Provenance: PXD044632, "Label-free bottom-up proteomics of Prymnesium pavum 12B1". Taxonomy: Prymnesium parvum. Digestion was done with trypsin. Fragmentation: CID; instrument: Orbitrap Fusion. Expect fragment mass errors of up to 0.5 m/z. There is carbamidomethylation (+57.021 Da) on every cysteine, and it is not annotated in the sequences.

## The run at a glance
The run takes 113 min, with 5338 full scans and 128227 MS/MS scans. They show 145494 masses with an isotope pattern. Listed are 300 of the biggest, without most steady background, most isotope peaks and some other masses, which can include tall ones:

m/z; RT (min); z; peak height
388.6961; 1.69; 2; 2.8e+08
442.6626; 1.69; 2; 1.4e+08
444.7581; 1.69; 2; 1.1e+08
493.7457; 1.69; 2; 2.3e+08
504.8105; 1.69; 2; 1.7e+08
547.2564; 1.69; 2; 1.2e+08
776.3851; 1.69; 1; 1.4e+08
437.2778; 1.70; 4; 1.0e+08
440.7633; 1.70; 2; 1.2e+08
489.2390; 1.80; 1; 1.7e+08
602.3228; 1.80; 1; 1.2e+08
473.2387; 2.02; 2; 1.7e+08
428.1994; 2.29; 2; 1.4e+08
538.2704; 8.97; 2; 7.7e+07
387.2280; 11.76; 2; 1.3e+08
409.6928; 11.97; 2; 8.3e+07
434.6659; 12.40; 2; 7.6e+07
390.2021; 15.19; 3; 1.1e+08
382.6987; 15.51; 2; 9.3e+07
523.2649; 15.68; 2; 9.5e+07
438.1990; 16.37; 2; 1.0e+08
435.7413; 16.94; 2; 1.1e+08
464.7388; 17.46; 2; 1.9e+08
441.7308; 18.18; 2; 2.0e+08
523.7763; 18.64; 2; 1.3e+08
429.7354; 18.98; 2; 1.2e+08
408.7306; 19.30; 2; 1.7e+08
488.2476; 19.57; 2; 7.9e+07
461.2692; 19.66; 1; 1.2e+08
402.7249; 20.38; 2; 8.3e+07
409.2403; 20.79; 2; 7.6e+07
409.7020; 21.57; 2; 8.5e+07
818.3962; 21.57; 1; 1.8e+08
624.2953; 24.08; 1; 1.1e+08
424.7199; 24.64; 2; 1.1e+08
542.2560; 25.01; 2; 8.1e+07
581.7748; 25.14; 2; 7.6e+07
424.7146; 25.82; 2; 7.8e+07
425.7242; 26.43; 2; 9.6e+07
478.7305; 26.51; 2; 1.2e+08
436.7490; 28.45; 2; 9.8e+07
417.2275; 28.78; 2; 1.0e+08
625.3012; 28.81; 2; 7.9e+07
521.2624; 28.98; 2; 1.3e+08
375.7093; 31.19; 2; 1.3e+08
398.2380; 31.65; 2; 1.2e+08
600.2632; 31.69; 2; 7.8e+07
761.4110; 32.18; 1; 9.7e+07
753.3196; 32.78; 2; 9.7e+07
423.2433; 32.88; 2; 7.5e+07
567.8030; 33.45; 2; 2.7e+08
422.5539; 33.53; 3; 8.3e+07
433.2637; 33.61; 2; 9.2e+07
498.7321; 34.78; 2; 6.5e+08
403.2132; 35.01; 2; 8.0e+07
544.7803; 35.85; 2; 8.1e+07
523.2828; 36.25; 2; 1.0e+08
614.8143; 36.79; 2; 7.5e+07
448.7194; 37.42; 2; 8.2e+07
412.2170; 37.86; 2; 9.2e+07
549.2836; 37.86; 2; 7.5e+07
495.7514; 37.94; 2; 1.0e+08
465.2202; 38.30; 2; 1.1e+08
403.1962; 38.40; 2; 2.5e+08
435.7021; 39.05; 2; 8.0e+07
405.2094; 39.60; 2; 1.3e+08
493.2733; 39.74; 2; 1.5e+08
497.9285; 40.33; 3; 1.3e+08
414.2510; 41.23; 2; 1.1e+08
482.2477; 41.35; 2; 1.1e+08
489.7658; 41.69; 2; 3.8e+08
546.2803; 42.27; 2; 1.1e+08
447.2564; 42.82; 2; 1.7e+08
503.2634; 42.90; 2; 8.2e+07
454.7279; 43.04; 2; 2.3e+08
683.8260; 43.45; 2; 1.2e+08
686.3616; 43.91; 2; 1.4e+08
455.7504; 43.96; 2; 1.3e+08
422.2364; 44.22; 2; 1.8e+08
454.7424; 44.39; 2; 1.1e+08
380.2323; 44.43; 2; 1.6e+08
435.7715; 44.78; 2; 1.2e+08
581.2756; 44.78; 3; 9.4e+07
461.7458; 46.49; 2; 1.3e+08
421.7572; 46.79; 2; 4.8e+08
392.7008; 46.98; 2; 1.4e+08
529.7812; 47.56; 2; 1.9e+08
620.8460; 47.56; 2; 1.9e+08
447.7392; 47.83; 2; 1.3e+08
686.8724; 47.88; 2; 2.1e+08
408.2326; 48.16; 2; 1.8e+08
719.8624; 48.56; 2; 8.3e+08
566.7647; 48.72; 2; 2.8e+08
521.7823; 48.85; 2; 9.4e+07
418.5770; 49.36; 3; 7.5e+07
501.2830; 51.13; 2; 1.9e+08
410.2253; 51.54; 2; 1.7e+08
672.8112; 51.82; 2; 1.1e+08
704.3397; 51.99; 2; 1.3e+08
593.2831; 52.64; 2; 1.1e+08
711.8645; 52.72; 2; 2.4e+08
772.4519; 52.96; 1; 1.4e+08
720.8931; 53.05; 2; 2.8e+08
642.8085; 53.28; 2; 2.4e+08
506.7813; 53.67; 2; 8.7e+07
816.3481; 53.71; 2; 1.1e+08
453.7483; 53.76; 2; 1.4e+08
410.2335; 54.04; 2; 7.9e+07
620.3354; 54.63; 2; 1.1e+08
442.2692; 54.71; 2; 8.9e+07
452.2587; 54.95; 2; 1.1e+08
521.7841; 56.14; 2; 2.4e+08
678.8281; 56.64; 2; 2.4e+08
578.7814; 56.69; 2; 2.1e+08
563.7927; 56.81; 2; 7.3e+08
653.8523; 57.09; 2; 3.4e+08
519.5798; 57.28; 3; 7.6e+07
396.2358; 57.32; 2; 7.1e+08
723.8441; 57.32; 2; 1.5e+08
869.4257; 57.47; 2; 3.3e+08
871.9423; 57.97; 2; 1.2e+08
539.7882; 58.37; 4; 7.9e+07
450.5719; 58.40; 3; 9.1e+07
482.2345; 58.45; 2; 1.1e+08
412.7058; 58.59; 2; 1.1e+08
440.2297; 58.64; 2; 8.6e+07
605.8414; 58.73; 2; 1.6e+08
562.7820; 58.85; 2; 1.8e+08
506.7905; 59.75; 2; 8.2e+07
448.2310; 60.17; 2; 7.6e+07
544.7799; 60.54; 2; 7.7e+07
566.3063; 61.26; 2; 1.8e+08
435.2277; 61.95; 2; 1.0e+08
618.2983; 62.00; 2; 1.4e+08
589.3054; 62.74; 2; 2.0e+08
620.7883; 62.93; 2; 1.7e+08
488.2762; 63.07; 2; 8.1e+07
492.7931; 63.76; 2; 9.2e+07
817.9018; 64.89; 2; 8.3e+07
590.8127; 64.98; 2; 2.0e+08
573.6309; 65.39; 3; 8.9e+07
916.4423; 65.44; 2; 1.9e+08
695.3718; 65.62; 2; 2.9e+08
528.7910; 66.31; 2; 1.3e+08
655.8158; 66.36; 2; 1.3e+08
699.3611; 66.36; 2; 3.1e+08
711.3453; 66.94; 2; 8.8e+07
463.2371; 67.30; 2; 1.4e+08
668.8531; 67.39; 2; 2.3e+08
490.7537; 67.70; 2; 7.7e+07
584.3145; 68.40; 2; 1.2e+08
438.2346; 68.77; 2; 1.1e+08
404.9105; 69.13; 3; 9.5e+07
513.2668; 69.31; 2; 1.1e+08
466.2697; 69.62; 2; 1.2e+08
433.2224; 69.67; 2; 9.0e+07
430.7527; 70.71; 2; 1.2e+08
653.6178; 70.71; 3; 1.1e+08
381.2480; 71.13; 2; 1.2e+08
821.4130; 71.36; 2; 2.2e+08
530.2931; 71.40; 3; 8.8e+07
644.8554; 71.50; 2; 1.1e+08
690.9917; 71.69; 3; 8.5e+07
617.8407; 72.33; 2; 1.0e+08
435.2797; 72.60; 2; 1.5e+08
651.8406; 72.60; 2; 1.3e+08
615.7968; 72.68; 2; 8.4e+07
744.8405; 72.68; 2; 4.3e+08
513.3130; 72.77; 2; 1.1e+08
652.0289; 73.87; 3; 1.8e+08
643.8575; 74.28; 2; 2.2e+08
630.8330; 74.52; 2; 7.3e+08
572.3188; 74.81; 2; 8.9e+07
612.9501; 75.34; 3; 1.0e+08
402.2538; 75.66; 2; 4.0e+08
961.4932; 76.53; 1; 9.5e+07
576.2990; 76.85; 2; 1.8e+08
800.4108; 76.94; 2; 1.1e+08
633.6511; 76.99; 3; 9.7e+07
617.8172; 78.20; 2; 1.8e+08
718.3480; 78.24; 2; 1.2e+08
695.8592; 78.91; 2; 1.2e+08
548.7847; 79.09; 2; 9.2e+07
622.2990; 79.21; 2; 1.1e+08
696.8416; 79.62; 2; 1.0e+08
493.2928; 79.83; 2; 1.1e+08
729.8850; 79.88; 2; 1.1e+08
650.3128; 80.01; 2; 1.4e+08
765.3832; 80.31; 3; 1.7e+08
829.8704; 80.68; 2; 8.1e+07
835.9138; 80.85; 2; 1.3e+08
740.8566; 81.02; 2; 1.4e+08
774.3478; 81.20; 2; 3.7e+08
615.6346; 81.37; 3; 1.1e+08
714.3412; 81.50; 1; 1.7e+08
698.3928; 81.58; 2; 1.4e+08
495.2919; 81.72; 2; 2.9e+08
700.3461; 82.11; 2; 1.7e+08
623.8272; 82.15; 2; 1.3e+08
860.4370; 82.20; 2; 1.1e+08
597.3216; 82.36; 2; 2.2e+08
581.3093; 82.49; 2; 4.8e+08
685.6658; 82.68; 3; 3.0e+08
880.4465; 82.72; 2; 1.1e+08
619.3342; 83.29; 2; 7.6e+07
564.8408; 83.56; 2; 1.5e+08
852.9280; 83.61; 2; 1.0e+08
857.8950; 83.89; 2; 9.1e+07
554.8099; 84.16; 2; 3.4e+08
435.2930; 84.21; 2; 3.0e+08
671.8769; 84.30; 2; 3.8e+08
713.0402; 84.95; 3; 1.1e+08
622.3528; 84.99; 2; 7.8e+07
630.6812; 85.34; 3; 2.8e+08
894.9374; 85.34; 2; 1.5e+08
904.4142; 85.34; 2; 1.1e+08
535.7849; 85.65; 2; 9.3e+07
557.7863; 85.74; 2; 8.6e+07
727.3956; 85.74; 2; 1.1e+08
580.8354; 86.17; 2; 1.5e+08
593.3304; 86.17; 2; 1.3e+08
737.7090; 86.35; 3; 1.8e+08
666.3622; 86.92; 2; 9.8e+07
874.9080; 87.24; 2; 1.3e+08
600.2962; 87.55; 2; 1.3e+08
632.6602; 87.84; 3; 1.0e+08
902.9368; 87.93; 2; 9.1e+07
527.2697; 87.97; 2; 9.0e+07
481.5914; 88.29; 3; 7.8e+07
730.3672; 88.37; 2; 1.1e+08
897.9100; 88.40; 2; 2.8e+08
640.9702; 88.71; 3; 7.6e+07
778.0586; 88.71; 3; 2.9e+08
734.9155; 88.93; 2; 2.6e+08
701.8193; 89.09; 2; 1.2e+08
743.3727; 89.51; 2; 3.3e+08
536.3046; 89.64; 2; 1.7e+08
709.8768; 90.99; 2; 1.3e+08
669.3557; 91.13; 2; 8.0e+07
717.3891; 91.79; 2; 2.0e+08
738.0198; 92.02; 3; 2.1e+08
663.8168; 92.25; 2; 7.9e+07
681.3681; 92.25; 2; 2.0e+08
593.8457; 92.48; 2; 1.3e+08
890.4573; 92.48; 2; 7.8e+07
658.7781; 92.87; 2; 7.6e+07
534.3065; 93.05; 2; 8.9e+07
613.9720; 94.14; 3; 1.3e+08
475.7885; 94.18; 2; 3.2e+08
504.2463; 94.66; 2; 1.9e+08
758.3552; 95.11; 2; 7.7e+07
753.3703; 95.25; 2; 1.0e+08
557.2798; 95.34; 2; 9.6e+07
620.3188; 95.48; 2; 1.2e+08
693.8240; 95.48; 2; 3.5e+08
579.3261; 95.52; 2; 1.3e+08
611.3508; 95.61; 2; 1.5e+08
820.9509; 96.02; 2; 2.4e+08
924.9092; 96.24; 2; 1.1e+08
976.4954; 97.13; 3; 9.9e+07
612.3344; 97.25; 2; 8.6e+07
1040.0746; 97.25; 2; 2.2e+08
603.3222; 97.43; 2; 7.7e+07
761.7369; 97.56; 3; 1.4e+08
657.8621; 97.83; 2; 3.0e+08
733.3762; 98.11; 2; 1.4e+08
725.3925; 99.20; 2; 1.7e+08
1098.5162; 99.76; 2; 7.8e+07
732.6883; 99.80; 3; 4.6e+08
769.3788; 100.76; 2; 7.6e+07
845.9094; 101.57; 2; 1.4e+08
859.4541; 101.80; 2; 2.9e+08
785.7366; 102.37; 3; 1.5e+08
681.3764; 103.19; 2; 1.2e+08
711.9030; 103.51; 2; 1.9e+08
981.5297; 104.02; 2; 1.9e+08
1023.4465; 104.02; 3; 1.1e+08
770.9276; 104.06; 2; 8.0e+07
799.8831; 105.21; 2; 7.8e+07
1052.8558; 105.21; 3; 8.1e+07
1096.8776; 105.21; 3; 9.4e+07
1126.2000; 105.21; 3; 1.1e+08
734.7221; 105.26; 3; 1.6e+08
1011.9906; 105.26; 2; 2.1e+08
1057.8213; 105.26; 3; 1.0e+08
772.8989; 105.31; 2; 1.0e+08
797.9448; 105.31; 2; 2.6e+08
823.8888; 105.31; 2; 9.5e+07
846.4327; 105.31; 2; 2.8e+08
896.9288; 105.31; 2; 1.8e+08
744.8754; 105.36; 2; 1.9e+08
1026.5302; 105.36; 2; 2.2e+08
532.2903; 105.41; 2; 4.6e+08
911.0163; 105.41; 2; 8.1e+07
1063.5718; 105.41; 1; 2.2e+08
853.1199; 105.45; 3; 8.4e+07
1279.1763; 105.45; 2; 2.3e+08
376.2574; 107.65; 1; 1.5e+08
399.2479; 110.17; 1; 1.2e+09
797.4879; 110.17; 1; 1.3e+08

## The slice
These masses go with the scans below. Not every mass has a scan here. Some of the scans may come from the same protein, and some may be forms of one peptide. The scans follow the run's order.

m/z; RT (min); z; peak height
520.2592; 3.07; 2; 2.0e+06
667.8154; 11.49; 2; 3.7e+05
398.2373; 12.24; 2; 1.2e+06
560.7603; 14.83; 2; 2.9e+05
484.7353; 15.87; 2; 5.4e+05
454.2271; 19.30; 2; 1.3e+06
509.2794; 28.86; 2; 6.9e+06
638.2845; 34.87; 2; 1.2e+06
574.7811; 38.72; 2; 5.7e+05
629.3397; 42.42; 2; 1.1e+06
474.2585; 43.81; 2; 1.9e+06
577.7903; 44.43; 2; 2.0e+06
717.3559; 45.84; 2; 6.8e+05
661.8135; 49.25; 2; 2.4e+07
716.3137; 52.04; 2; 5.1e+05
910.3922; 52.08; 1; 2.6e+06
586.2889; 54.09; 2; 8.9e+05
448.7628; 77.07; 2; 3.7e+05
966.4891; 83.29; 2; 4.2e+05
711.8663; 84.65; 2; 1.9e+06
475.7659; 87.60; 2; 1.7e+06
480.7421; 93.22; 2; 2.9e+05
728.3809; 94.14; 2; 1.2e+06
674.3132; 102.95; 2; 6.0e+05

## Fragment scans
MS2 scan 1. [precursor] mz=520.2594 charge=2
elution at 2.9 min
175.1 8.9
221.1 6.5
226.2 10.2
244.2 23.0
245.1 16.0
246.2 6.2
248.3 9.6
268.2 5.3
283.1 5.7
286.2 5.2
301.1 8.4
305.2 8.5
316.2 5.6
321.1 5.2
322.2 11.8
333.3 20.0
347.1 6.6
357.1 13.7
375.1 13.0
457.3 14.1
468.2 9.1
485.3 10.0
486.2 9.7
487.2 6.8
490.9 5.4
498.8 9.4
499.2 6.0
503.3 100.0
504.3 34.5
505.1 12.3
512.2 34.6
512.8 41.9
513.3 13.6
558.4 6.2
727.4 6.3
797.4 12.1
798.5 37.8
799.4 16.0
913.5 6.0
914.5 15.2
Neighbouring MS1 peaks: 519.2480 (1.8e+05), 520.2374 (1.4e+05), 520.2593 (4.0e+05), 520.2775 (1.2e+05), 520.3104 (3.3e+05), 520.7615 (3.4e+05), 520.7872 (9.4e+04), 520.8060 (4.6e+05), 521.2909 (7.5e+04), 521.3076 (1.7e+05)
Top hit: unknown

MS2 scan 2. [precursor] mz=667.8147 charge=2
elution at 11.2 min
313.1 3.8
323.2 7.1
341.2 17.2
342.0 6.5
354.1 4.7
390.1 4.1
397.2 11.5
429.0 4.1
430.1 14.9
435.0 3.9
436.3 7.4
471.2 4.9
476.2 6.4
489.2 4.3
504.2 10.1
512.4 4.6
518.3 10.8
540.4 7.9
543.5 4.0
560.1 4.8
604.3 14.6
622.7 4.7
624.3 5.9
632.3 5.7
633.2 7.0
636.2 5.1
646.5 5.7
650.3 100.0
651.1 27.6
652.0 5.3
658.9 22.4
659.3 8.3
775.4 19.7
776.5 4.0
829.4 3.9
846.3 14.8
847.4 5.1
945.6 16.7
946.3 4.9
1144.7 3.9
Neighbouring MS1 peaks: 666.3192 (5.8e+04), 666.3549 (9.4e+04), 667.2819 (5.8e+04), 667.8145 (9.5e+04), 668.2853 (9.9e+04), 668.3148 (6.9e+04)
Top hit: GSSSAVAEQNQTR
ID confidence: 90%
Also possible: none close
Source protein: GB1/RHD3-type G domain-containing protein (AB1Y20_018154, A0AB34JQP7)
Fragment annotation: 390.1 -> b5, 489.2 -> b6, 518.3 -> y4, 646.5 -> y5, 658.9 -> parent-H2O++, 775.4 -> y6, 776.5 -> y6 M+1, 829.4 -> y7-NH3, 846.3 -> y7, 847.4 -> y7 M+1, 945.6 -> y8

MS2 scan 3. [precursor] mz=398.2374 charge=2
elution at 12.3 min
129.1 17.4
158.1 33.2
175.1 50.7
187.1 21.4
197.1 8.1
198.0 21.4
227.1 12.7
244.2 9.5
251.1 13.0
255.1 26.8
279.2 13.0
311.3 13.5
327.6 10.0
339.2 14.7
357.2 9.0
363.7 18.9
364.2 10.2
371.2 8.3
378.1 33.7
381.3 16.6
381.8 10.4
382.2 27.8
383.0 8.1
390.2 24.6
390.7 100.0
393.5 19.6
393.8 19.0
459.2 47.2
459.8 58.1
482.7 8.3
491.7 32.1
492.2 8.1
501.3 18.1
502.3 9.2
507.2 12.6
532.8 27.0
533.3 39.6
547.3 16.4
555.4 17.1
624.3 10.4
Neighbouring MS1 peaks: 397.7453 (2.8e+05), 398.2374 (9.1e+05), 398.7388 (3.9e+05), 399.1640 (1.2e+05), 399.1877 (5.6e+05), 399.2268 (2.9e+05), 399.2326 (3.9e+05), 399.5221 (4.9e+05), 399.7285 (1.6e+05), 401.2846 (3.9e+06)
Top hit: unknown

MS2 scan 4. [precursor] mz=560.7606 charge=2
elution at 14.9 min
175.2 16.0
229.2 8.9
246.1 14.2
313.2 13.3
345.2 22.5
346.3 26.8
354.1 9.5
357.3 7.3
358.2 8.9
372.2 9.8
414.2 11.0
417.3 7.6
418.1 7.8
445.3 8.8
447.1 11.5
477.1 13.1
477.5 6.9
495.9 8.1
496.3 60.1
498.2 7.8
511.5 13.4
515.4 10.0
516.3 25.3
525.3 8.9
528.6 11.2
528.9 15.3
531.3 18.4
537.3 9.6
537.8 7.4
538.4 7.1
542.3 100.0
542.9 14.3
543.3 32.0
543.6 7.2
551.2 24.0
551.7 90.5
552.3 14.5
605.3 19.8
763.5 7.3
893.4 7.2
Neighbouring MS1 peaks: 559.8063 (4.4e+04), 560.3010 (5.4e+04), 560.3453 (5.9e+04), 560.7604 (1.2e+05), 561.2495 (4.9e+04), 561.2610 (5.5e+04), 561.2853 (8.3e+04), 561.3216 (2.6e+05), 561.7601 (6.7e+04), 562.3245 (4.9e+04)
Top hit: LDESAGASQSR
ID confidence: 75%
Also possible: none close
Source protein: TRPM SLOG domain-containing protein (AB1Y20_021589, A0AB34JMN0), if the peptide is right
Fragment annotation: 175.2 -> y1, 229.2 -> b2, 358.2 -> b3, 372.2 -> y3-H2O, 417.3 -> a4, 445.3 -> b4, 477.1 -> y4, 498.2 -> b5-H2O, 516.3 -> b5, 531.3 -> y5-NH3, 551.7 -> parent-H2O++, 605.3 -> y6, 763.5 -> y8

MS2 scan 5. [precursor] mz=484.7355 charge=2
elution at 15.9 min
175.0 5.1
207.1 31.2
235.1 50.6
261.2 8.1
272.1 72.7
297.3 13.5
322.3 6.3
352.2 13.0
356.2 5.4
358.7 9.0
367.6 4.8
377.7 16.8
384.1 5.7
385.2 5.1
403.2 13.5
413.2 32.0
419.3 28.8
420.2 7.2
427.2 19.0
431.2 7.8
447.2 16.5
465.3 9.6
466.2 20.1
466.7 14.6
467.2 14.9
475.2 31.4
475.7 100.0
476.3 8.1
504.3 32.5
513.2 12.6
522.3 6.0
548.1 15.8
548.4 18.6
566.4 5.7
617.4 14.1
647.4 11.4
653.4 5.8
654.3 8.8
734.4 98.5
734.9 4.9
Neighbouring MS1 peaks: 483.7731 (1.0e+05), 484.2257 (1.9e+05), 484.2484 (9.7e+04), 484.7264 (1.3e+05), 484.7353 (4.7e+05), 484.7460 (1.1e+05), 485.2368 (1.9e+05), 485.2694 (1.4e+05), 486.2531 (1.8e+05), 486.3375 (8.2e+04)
Top hit: YASVTGNEK
ID confidence: 99%
Also possible: none close
Source protein: Ycf49-like protein (AB1Y20_005894, A0AB34J3F6)
Fragment annotation: 207.1 -> a2, 235.1 -> b2, 322.3 -> b3, 367.6 -> y7++, 403.2 -> b4-H2O or y8++, 447.2 -> y4, 475.7 -> parent-H2O++, 504.3 -> b5-H2O, 522.3 -> b5, 548.4 -> y5, 647.4 -> y6, 734.4 -> y7

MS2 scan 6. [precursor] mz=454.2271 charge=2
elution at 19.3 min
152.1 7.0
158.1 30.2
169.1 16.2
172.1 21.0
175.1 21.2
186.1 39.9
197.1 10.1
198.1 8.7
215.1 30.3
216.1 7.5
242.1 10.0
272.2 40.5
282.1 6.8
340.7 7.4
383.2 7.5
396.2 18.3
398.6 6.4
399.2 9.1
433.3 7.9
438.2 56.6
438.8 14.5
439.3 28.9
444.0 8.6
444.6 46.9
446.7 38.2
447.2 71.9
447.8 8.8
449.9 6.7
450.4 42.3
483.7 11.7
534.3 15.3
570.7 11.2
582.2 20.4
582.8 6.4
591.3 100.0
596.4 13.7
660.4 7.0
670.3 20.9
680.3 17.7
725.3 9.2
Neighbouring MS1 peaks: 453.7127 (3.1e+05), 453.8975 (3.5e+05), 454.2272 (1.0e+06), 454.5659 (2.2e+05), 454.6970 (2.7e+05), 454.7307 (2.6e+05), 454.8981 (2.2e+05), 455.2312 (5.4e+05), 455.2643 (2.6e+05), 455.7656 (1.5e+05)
Top hit: unidentified

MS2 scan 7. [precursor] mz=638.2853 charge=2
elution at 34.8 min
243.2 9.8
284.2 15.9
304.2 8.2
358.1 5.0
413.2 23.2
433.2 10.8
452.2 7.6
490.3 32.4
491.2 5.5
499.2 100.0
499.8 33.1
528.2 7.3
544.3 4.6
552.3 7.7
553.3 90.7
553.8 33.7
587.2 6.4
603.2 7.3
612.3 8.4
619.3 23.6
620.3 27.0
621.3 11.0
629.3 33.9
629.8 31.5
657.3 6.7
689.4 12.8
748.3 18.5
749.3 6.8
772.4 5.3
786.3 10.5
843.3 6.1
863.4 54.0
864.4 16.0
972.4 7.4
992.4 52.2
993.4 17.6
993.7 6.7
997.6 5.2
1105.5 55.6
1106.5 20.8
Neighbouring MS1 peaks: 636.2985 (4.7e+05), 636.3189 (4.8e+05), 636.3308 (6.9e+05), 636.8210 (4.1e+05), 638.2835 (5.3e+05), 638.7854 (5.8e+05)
Top hit: AVLEDEEGEER
ID confidence: 99%
Also possible: none close
Source protein: Plus3 domain-containing protein (AB1Y20_003539, A0AB34J7F7)
Fragment annotation: 284.2 -> b3, 304.2 -> y2, 413.2 -> b4, 433.2 -> y3, 490.3 -> y4, 491.2 -> y4 M+1, 528.2 -> b5, 544.3 -> y9-H2O++, 553.3 -> y9++, 619.3 -> y5, 629.3 -> parent-H2O++, 657.3 -> b6, 748.3 -> y6, 749.3 -> y6 M+1, 786.3 -> b7, 843.3 -> b8, 863.4 -> y7, 864.4 -> y7 M+1, 972.4 -> b9, 992.4 -> y8, 993.4 -> y8 M+1, 1105.5 -> y9, 1106.5 -> y9 M+1

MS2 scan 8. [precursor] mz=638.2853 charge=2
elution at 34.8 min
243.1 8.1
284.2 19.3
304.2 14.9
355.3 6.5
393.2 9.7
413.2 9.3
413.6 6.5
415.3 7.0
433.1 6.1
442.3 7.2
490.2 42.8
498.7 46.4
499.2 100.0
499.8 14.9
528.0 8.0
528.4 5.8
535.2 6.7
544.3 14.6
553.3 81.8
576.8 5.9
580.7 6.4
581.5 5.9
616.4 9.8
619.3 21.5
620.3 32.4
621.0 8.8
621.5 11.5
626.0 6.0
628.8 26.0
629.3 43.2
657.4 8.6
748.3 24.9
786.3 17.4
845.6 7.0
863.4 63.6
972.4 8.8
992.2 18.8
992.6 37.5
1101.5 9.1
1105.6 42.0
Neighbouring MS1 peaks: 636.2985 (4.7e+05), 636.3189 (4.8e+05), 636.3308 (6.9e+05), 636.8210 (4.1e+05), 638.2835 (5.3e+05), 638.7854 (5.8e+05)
Same precursor as scan 7 and at about the same time. The peaks in common include scan 7's y3, y4, y5, y6, y7, y8, y9 and y9++.
Top hit: AVLEDEEGEER
ID confidence: 99%
Also possible: none close
Source protein: Plus3 domain-containing protein (AB1Y20_003539, A0AB34J7F7)
Fragment annotation: 284.2 -> b3, 304.2 -> y2, 413.2 -> b4, 415.3 -> y3-H2O, 433.1 -> y3, 490.2 -> y4, 528.4 -> b5, 544.3 -> y9-H2O++, 553.3 -> y9++, 619.3 -> y5, 629.3 -> parent-H2O++, 657.4 -> b6, 748.3 -> y6, 786.3 -> b7, 863.4 -> y7, 972.4 -> b9, 992.6 -> y8, 1101.5 -> b10, 1105.6 -> y9

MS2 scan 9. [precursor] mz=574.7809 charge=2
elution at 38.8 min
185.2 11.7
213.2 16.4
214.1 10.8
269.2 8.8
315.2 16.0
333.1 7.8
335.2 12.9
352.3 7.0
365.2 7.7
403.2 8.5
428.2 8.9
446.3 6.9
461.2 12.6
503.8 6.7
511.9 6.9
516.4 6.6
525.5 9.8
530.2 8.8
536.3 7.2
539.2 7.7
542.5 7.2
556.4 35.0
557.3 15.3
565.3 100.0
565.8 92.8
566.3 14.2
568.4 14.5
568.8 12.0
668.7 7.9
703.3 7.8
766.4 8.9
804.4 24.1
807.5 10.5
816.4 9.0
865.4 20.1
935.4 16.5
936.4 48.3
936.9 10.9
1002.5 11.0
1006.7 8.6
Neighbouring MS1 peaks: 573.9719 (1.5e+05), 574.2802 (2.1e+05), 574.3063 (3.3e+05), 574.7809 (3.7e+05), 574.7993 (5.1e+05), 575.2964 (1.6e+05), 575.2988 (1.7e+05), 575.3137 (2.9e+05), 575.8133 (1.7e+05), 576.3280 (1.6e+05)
Top hit: AAAMTELQEGK
ID confidence: 99%
Also possible: none close
Source protein: Plus3 domain-containing protein (AB1Y20_003539, A0AB34J7F7)
Fragment annotation: 214.1 -> b3, 315.2 -> y3-H2O, 333.1 -> y3, 352.3 -> y6++, 428.2 -> b5-H2O, 446.3 -> b5, 461.2 -> y4, 503.8 -> y9++, 530.2 -> y10-H2O++, 539.2 -> y10++, 565.3 -> parent-H2O++, 703.3 -> y6, 804.4 -> y7, 816.4 -> b8, 935.4 -> y8, 1002.5 -> b10

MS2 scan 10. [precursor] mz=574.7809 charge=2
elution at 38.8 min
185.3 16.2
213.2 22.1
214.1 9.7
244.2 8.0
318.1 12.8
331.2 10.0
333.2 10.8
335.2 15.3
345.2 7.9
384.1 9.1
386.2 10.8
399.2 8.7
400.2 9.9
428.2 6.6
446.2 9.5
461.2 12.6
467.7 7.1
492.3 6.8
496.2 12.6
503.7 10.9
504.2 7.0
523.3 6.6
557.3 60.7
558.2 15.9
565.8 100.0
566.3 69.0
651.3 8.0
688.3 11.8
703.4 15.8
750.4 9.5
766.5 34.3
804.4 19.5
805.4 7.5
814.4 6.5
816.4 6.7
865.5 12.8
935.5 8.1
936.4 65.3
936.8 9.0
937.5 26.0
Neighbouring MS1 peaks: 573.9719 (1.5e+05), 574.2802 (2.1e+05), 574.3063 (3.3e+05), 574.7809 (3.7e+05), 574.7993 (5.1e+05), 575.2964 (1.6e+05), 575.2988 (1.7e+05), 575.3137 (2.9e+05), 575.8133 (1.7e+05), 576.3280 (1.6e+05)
Same precursor as scan 9 and at about the same time. Shared peaks include scan 9's b5, b8, y3, y4, y6, y7, y8 and y9++.
Top hit: AAAMTELQEGK
ID confidence: 99%
Also possible: none close
Source protein: Plus3 domain-containing protein (AB1Y20_003539, A0AB34J7F7)
Fragment annotation: 214.1 -> b3, 333.2 -> y3, 345.2 -> b4, 428.2 -> b5-H2O, 446.2 -> b5, 461.2 -> y4, 503.7 -> y9++, 557.3 -> b6-H2O or y5-NH3, 565.8 -> parent-H2O++, 688.3 -> b7, 703.4 -> y6, 804.4 -> y7, 805.4 -> y7 M+1, 816.4 -> b8, 935.5 -> y8

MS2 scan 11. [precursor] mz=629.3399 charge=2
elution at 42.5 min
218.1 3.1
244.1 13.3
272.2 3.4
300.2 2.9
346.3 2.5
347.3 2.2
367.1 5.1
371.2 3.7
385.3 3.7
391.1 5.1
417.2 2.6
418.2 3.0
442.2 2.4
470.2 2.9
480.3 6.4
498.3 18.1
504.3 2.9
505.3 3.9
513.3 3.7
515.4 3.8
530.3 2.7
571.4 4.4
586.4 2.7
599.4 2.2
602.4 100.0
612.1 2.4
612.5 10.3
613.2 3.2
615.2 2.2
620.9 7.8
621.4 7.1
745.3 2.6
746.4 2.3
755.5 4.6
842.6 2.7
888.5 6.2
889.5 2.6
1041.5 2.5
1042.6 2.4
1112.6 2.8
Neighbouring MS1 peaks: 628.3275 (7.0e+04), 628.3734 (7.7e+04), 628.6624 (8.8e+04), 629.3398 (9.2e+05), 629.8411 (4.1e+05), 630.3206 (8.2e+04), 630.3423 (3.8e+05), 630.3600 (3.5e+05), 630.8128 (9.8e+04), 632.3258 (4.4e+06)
Top hit: AEAVAALQSAQAK
ID confidence: 90%
Also possible: none close
Source protein: GB1/RHD3-type G domain-containing protein (AB1Y20_018154, A0AB34JQP7)
Fragment annotation: 218.1 -> y2, 244.1 -> a3, 272.2 -> b3, 346.3 -> y3, 371.2 -> b4, 417.2 -> y4, 442.2 -> b5, 504.3 -> y5, 513.3 -> b6, 615.2 -> y6-NH3

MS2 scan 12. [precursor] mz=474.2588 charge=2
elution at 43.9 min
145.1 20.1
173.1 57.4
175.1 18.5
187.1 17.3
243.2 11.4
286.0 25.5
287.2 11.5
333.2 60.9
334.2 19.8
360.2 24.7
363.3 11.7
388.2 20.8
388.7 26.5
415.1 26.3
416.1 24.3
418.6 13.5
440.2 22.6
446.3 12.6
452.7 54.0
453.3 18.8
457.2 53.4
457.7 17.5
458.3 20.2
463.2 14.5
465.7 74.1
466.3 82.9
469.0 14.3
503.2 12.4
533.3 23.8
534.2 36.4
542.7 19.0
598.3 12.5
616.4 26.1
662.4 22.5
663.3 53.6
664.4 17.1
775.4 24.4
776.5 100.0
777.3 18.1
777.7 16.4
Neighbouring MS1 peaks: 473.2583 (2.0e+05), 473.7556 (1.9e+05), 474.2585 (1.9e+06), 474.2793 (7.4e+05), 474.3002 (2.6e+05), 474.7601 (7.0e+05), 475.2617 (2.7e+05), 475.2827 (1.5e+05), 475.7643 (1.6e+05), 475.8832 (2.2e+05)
Top hit: TALESLGTR
ID confidence: 99%
Also possible: none close
Source protein: Elongation factor Ts, mitochondrial (AB1Y20_003886, A0AB34J8J9)
Fragment annotation: 145.1 -> a2, 173.1 -> b2, 175.1 -> y1, 286.0 -> b3, 333.2 -> y3, 388.2 -> y7++, 415.1 -> b4, 446.3 -> y4, 533.3 -> y5, 662.4 -> y6, 775.4 -> y7

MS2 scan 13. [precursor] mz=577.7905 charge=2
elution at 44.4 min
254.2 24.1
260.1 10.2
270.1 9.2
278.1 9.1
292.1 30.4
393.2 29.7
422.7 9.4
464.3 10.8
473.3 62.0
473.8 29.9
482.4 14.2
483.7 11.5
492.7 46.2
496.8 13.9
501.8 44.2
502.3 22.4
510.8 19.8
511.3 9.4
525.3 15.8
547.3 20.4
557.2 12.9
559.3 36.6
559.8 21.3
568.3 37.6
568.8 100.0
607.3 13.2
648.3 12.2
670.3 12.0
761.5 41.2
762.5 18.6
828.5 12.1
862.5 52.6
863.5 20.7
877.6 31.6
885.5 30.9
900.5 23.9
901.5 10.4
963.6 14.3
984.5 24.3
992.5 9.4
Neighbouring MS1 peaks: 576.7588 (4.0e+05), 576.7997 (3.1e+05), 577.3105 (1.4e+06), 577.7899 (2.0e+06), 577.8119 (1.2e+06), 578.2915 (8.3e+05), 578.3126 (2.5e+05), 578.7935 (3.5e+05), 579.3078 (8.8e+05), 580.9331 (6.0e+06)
Top hit: VAVGSAIHAADGS
ID confidence: 99%
Also possible: none close
Source protein: Ice-binding protein (AB1Y20_018320, A0AB34JQB1)
Fragment annotation: 260.1 -> y3-H2O, 270.1 -> b3, 278.1 -> y3, 492.7 -> y11++, 557.2 -> y6, 568.8 -> parent-H2O++, 670.3 -> y7, 828.5 -> y9, 877.6 -> b10, 885.5 -> y10, 984.5 -> y11, 992.5 -> b11

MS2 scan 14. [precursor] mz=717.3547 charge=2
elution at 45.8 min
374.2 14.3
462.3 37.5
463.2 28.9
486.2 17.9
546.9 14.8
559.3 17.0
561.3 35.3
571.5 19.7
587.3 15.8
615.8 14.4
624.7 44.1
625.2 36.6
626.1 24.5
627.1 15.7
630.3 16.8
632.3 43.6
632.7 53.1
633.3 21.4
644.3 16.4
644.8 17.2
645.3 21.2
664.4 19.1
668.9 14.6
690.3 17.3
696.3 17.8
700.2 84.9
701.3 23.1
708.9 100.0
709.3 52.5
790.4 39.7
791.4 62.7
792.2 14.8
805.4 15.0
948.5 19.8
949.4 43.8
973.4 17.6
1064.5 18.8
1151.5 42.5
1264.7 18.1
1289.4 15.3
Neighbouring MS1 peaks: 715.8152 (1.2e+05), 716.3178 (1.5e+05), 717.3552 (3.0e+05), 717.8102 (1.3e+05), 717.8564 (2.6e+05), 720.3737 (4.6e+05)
Top hit: AVLSDSATQVDAEK
ID confidence: 90%
Also possible: none close
Source protein: GB1/RHD3-type G domain-containing protein (AB1Y20_018154, A0AB34JQP7)
Fragment annotation: 462.3 -> y4, 486.2 -> b5, 561.3 -> y5, 632.7 -> y12++, 644.3 -> b7, 709.3 -> parent-NH3++, 790.4 -> y7, 948.5 -> y9

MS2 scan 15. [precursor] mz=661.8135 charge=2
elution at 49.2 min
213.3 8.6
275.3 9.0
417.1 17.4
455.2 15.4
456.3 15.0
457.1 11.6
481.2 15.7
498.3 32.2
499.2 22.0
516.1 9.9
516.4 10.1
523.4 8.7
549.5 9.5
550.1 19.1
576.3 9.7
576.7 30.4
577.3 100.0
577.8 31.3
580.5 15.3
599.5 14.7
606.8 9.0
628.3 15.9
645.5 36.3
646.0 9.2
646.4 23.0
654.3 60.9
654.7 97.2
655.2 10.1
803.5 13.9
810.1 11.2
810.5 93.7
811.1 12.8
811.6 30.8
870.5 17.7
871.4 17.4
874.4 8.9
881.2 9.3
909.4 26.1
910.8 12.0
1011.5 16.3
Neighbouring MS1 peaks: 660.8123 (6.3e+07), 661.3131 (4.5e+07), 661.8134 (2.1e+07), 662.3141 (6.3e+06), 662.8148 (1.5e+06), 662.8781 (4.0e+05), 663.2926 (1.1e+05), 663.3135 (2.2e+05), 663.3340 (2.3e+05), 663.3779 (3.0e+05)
Top hit: none found

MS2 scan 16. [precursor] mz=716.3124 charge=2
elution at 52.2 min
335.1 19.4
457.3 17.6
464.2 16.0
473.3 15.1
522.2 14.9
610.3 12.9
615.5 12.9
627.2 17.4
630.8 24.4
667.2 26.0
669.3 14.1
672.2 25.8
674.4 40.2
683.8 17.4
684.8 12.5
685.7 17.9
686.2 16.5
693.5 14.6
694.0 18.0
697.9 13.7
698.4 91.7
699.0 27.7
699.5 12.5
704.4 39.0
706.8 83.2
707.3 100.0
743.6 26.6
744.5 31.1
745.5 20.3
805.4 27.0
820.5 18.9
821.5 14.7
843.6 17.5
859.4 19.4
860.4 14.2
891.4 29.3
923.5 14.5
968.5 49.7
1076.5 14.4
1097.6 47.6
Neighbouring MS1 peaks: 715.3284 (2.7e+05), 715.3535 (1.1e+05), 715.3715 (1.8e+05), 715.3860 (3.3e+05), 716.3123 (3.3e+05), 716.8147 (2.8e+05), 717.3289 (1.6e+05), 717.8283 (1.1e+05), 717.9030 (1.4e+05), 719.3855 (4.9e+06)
Top hit: NGYEYTAEEVEK
ID confidence: 90%
Also possible: none close
Source protein: Plus3 domain-containing protein (AB1Y20_003539, A0AB34J7F7)
Fragment annotation: 335.1 -> b3, 464.2 -> b4, 610.3 -> b5-NH3, 627.2 -> b5, 630.8 -> y10++, 704.4 -> y6, 707.3 -> parent-H2O++, 805.4 -> y7, 968.5 -> y8, 1097.6 -> y9

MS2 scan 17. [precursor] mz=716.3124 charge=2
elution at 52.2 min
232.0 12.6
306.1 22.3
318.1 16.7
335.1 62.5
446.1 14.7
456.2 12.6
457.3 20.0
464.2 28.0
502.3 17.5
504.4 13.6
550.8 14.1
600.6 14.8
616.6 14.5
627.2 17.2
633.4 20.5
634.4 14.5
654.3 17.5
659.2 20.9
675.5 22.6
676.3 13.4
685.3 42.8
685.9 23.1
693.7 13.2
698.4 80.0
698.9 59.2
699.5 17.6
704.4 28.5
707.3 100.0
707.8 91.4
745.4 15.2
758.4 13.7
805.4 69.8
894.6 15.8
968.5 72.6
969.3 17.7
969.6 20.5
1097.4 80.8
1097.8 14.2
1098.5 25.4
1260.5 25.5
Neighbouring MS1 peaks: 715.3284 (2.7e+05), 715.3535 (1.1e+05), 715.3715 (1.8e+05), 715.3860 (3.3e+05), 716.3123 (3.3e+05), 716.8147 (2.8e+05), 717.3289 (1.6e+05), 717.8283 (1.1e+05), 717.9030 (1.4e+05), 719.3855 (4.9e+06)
The same precursor as scan 16 and at about the same time. Shared peaks include scan 16's b3, b4, b5, y6, y7, y8 and y9.
Top hit: NGYEYTAEEVEK
ID confidence: 99%
Also possible: none close
Source protein: Plus3 domain-containing protein (AB1Y20_003539, A0AB34J7F7)
Fragment annotation: 318.1 -> b3-NH3, 335.1 -> b3, 446.1 -> b4-H2O, 464.2 -> b4, 504.4 -> y4, 627.2 -> b5, 633.4 -> y5, 659.2 -> y11++, 704.4 -> y6, 707.3 -> parent-H2O++, 805.4 -> y7, 968.5 -> y8, 1097.4 -> y9, 1260.5 -> y10

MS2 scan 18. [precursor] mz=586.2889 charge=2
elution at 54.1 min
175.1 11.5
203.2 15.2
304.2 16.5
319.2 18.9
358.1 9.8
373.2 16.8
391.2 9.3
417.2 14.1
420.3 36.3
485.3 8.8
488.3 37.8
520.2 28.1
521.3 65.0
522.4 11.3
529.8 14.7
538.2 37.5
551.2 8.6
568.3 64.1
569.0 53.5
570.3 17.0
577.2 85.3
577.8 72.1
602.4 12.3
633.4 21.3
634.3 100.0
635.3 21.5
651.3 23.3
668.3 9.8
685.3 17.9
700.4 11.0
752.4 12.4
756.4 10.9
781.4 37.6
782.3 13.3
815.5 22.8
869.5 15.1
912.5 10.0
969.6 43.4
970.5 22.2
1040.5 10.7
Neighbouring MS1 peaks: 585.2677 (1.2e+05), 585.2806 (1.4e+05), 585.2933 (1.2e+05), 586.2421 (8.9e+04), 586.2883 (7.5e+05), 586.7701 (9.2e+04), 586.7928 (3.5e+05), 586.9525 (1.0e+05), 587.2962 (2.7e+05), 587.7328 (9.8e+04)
Top hit: MASTFITTSGR
ID confidence: 99%
Also possible: none close
Source protein: Ice-binding protein (AB1Y20_018320, A0AB34JQB1)
Fragment annotation: 175.1 -> y1 or a2, 203.2 -> b2, 319.2 -> y3, 373.2 -> b4-H2O, 391.2 -> b4, 420.3 -> y4, 485.3 -> y9++, 520.2 -> b5-H2O, 521.3 -> y5, 522.4 -> y5 M+1, 538.2 -> b5, 577.2 -> parent-H2O++, 633.4 -> b6-H2O, 634.3 -> y6, 635.3 -> y6 M+1, 651.3 -> b6, 752.4 -> b7, 781.4 -> y7, 782.3 -> y7 M+1, 969.6 -> y9, 970.5 -> y9 M+1, 1040.5 -> y10

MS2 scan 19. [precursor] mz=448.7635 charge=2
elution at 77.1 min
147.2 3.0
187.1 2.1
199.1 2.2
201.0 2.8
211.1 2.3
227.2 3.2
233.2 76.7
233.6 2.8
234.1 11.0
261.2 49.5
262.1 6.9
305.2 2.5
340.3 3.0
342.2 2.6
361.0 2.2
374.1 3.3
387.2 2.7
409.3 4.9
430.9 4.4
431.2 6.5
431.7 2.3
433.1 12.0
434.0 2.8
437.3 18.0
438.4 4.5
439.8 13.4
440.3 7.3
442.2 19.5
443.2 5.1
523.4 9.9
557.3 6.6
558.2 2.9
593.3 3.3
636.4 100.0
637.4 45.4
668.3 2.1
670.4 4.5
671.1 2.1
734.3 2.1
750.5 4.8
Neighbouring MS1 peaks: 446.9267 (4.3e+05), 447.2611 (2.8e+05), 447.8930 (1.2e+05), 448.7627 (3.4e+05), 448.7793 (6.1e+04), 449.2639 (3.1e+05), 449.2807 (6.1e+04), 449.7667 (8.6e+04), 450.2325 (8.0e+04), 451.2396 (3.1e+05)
Top hit: FILNYVK
ID confidence: 90%
Also possible: none close
Source protein: Cyclin-like domain-containing protein (AB1Y20_011568, A0AB34IK58)
Fragment annotation: 147.2 -> y1, 233.2 -> a2, 261.2 -> b2, 409.3 -> y3, 439.8 -> parent-H2O++, 523.4 -> y4, 636.4 -> y5, 637.4 -> y5 M+1, 750.5 -> b6

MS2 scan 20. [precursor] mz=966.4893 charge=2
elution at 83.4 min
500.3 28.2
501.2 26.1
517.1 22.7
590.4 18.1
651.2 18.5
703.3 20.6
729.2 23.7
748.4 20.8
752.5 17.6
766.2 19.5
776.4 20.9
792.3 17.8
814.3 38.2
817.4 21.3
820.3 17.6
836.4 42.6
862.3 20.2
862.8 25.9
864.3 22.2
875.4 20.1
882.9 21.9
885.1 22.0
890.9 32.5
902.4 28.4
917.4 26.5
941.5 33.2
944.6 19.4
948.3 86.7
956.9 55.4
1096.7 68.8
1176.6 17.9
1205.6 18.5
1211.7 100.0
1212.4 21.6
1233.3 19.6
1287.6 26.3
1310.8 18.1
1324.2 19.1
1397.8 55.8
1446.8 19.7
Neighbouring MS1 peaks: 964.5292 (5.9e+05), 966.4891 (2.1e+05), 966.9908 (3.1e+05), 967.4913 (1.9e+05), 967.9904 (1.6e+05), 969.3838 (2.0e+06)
Top hit: ANYSVSVDPNEQQLVIR
ID confidence: 99%
Also possible: none close
Source protein: Protein DPCD (AB1Y20_006294, A0AB34J3K3)
Fragment annotation: 500.3 -> y4, 703.3 -> b7-H2O, 836.4 -> b8, 1096.7 -> y9, 1176.6 -> b11, 1211.7 -> y10, 1287.6 -> b12-NH3, 1310.8 -> y11, 1397.8 -> y12

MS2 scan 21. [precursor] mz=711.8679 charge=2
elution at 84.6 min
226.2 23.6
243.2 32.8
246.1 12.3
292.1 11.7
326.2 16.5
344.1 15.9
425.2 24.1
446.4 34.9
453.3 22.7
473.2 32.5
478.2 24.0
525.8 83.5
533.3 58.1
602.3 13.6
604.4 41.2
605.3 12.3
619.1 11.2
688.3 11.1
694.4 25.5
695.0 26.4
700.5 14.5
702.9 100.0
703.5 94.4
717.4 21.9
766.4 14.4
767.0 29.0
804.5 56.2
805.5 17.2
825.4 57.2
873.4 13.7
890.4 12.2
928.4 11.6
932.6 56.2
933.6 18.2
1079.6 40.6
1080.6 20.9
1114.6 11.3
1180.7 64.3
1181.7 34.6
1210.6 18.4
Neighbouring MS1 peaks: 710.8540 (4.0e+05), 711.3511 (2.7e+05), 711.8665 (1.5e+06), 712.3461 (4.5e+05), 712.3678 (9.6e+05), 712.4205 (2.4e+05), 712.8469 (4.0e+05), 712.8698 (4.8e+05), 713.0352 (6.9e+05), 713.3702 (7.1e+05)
Top hit: NQTFQSLASSIAR
ID confidence: 99%
Also possible: none close
Source protein: Elongation factor Ts, mitochondrial (AB1Y20_003886, A0AB34J8J9)
Fragment annotation: 226.2 -> b2-NH3, 243.2 -> b2, 246.1 -> y2, 326.2 -> b3-H2O, 344.1 -> b3, 446.4 -> y4, 473.2 -> b4-H2O, 533.3 -> y5, 602.3 -> b5-NH3, 604.4 -> y6, 605.3 -> y6 M+1, 688.3 -> b6-H2O, 700.5 -> y7-NH3, 702.9 -> parent-H2O++, 717.4 -> y7, 804.5 -> y8, 805.5 -> y8 M+1, 873.4 -> b8-NH3, 890.4 -> b8, 932.6 -> y9, 933.6 -> y9 M+1, 1079.6 -> y10, 1080.6 -> y10 M+1, 1180.7 -> y11, 1181.7 -> y11 M+1

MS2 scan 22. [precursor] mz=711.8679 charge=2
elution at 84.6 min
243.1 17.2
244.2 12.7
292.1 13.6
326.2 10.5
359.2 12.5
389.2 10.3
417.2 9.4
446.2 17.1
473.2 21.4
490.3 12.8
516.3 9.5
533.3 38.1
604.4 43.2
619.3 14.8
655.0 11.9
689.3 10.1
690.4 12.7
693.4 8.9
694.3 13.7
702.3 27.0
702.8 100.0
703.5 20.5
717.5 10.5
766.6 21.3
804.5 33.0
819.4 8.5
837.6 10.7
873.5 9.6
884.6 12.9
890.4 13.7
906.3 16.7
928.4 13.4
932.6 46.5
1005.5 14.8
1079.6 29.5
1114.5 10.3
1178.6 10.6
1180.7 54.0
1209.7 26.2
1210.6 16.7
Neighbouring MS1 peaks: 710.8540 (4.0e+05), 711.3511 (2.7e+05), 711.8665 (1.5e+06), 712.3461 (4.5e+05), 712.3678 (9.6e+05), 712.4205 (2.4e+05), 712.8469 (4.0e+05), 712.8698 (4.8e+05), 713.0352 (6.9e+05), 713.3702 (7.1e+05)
The same precursor as scan 21 and at about the same time. The peaks in common include that scan's y4, y5, y6, y7, y8, y9, y10 and y11.
Top hit: NQTFQSLASSIAR
ID confidence: 99%
Also possible: none close
Source protein: Elongation factor Ts, mitochondrial (AB1Y20_003886, A0AB34J8J9)
Fragment annotation: 243.1 -> b2, 326.2 -> b3-H2O, 359.2 -> y3, 446.2 -> y4, 473.2 -> b4-H2O, 516.3 -> y5-NH3, 533.3 -> y5, 604.4 -> y6, 619.3 -> b5, 655.0 -> y12++, 689.3 -> b6-NH3, 702.8 -> parent-H2O++, 717.5 -> y7, 804.5 -> y8, 819.4 -> b7, 873.5 -> b8-NH3, 890.4 -> b8, 932.6 -> y9, 1079.6 -> y10, 1180.7 -> y11

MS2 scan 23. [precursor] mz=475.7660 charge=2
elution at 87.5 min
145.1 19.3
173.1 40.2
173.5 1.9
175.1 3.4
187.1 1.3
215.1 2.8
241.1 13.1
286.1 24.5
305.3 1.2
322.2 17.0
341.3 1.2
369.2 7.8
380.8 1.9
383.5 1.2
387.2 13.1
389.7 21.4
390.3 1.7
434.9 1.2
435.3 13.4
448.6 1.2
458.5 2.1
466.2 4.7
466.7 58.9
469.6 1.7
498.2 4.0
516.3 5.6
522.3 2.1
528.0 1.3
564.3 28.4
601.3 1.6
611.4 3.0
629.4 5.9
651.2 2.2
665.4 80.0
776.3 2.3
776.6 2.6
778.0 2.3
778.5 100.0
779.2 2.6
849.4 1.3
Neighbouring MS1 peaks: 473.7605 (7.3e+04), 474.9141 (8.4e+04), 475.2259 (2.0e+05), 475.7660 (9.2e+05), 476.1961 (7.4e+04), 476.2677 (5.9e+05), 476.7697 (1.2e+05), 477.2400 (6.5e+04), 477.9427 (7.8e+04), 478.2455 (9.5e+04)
Top hit: TALTELFR
ID confidence: 99%
Also possible: none close
Source protein: GB1/RHD3-type G domain-containing protein (AB1Y20_023091, A0AB34JFR9)
Fragment annotation: 145.1 -> a2, 173.1 -> b2, 175.1 -> y1, 286.1 -> b3, 322.2 -> y2, 369.2 -> b4-H2O, 387.2 -> b4, 389.7 -> y6++, 435.3 -> y3, 466.7 -> parent-H2O++, 498.2 -> b5-H2O, 516.3 -> b5, 564.3 -> y4, 611.4 -> b6-H2O, 629.4 -> b6, 665.4 -> y5, 776.6 -> b7, 778.5 -> y6

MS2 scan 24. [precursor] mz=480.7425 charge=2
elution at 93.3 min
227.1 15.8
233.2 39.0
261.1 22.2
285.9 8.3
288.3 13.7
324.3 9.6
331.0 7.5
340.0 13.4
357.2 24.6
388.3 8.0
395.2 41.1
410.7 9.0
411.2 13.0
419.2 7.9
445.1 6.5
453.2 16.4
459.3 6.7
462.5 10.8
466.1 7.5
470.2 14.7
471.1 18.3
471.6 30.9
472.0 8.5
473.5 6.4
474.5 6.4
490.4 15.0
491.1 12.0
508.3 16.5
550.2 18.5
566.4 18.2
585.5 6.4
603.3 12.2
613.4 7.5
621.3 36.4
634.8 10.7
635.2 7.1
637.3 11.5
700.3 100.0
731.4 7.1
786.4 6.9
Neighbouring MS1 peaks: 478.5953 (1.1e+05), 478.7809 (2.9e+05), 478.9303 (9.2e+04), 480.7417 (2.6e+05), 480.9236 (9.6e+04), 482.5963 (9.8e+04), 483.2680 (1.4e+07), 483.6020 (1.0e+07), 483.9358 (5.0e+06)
Top hit: (+42.01)-ALLAMDER
ID confidence: 98%
Also possible: none close
Source protein: Phosphatidic acid phosphatase type 2/haloperoxidase domain-containing protein (AB1Y20_015006, A0AB34JZ40)
Fragment annotation: 227.1 -> b2, 411.2 -> b4, 419.2 -> y3, 471.6 -> parent-H2O++, 550.2 -> y4, 603.3 -> y5-H2O, 621.3 -> y5, 786.4 -> b7

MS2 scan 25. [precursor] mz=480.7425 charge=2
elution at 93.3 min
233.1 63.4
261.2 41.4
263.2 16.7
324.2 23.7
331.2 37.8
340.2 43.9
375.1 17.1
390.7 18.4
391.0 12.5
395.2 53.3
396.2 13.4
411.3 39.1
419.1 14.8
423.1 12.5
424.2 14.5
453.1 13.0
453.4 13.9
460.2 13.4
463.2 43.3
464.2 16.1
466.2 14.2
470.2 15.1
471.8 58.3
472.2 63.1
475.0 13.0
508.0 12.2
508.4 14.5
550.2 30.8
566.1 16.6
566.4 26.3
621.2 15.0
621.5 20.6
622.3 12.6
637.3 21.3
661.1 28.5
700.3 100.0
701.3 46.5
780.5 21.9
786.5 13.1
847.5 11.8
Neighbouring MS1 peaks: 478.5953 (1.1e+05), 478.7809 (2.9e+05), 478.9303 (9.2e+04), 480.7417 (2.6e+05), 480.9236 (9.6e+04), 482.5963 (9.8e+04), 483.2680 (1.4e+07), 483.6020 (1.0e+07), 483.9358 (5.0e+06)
The same precursor as scan 24 and at about the same time. Recurring here: scan 24's b4, b7, y3, y4 and y5.
Top hit: (+42.01)-ALLAMDER
ID confidence: 98%
Also possible: none close
Source protein: Phosphatidic acid phosphatase type 2/haloperoxidase domain-containing protein (AB1Y20_015006, A0AB34JZ40)
Fragment annotation: 340.2 -> b3, 411.3 -> b4, 419.1 -> y3, 471.8 -> parent-H2O++, 550.2 -> y4, 621.2 -> y5, 786.5 -> b7, 847.5 -> y7

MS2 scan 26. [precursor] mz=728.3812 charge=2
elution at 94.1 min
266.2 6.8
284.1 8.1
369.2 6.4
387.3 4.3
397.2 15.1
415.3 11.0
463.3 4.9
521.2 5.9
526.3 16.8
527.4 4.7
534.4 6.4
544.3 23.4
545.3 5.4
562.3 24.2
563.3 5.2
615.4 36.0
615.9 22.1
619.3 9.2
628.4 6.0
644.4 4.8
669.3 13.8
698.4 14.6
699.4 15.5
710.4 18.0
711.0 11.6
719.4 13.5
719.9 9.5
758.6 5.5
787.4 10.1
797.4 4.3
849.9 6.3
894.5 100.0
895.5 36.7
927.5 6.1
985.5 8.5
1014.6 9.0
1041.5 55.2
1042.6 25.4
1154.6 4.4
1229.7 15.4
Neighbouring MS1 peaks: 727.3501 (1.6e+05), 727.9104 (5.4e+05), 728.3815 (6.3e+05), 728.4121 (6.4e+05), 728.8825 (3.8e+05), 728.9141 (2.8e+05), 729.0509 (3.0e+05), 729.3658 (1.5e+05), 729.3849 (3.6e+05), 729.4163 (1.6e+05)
Top hit: VTTIFPQPYFSR
ID confidence: 99%
Also possible: none close
Source protein: G-protein coupled receptors family 3 profile domain-containing protein (AB1Y20_013482, A0AB34IIU2)
Fragment annotation: 284.1 -> b3-H2O, 387.3 -> a4, 397.2 -> b4-H2O, 415.3 -> b4, 521.2 -> y8++, 534.4 -> a5, 544.3 -> b5-H2O, 562.3 -> b5, 563.3 -> b5 M+1, 628.4 -> y10++, 669.3 -> y5, 719.4 -> parent-H2O++, 787.4 -> b7, 797.4 -> y6, 894.5 -> y7, 895.5 -> y7 M+1, 1041.5 -> y8, 1042.6 -> y8 M+1, 1154.6 -> y9

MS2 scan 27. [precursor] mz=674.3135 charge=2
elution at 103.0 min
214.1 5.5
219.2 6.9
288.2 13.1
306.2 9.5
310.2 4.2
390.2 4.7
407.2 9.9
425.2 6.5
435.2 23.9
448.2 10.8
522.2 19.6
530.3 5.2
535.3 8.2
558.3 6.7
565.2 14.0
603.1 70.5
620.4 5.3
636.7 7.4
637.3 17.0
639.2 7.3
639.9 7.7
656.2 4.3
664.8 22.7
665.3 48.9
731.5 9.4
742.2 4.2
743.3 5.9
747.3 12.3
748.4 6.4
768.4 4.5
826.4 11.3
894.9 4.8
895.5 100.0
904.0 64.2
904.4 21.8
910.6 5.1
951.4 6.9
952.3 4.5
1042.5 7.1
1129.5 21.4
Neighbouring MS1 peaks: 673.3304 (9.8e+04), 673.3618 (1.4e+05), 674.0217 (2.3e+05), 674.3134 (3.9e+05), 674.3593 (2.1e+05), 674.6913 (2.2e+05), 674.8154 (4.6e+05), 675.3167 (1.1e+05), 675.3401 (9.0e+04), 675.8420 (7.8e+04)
Top hit: AFSFPFEPDYK
ID confidence: 99%
Also possible: none close
Source protein: adenosylhomocysteine nucleosidase (AB1Y20_003143, A0AB34JDG5)
Fragment annotation: 219.2 -> b2, 288.2 -> b3-H2O, 306.2 -> b3, 310.2 -> y2, 407.2 -> y3-H2O, 435.2 -> b4-H2O, 448.2 -> y7++, 522.2 -> y4, 565.2 -> y9++, 665.3 -> parent-H2O++, 826.4 -> b7, 895.5 -> y7, 1042.5 -> y8, 1129.5 -> y9

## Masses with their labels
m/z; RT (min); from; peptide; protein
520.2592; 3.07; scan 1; unknown; -
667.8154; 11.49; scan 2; GSSSAVAEQNQTR; GB1/RHD3-type G domain-containing protein (A0AB34JQP7)
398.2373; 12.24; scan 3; unknown; -
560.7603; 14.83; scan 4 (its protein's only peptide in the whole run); LDESAGASQSR (uncertain); TRPM SLOG domain-containing protein (A0AB34JMN0), if the peptide is right (rests on one peptide)
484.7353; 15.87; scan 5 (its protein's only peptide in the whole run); YASVTGNEK; Ycf49-like protein (A0AB34J3F6) (rests on one peptide)
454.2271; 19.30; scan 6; unknown; -
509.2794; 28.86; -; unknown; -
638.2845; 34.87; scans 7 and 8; AVLEDEEGEER; Plus3 domain-containing protein (A0AB34J7F7)
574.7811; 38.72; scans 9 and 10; AAAMTELQEGK; Plus3 domain-containing protein (A0AB34J7F7)
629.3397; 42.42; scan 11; AEAVAALQSAQAK; GB1/RHD3-type G domain-containing protein (A0AB34JQP7)
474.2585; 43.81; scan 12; TALESLGTR; Elongation factor Ts, mitochondrial (A0AB34J8J9)
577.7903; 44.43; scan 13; VAVGSAIHAADGS; Ice-binding protein (A0AB34JQB1)
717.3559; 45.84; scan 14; AVLSDSATQVDAEK; GB1/RHD3-type G domain-containing protein (A0AB34JQP7)
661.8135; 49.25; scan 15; unknown; -
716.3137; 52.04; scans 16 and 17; NGYEYTAEEVEK; Plus3 domain-containing protein (A0AB34J7F7)
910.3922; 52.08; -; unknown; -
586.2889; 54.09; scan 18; MASTFITTSGR; Ice-binding protein (A0AB34JQB1)
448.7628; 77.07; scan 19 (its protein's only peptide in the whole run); FILNYVK; Cyclin-like domain-containing protein (A0AB34IK58) (rests on one peptide)
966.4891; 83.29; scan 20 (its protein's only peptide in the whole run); ANYSVSVDPNEQQLVIR; Protein DPCD (A0AB34J3K3) (rests on one peptide)
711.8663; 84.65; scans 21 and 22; NQTFQSLASSIAR; Elongation factor Ts, mitochondrial (A0AB34J8J9)
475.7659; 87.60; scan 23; TALTELFR; GB1/RHD3-type G domain-containing protein (A0AB34JFR9)
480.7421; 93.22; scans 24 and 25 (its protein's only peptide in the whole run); (+42.01)-ALLAMDER; Phosphatidic acid phosphatase type 2/haloperoxidase domain-containing protein (A0AB34JZ40) (rests on one peptide)
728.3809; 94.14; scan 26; VTTIFPQPYFSR; G-protein coupled receptors family 3 profile domain-containing protein (A0AB34IIU2)
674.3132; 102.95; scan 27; AFSFPFEPDYK; adenosylhomocysteine nucleosidase (A0AB34JDG5)

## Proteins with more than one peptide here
- Scans 2, 11 and 14: 3 peptides of GB1/RHD3-type G domain-containing protein (AB1Y20_018154, A0AB34JQP7). These scans cover residues 208-220, 472-485 and 507-519 of its 747 residues.
- Scans 7, 8, 9, 10, 16 and 17: 3 peptides of Plus3 domain-containing protein (AB1Y20_003539, A0AB34J7F7). These scans cover residues 8-18, 328-339 and 359-369 of its 608 residues.
- Scans 12, 21 and 22: 2 peptides of Elongation factor Ts, mitochondrial (AB1Y20_003886, A0AB34J8J9). These scans cover residues 123-135 and 231-239 of its 346 residues.
- Scans 13 and 18: 2 peptides of Ice-binding protein (AB1Y20_018320, A0AB34JQB1). These scans cover residues 91-103 and 171-181 of its 559 residues.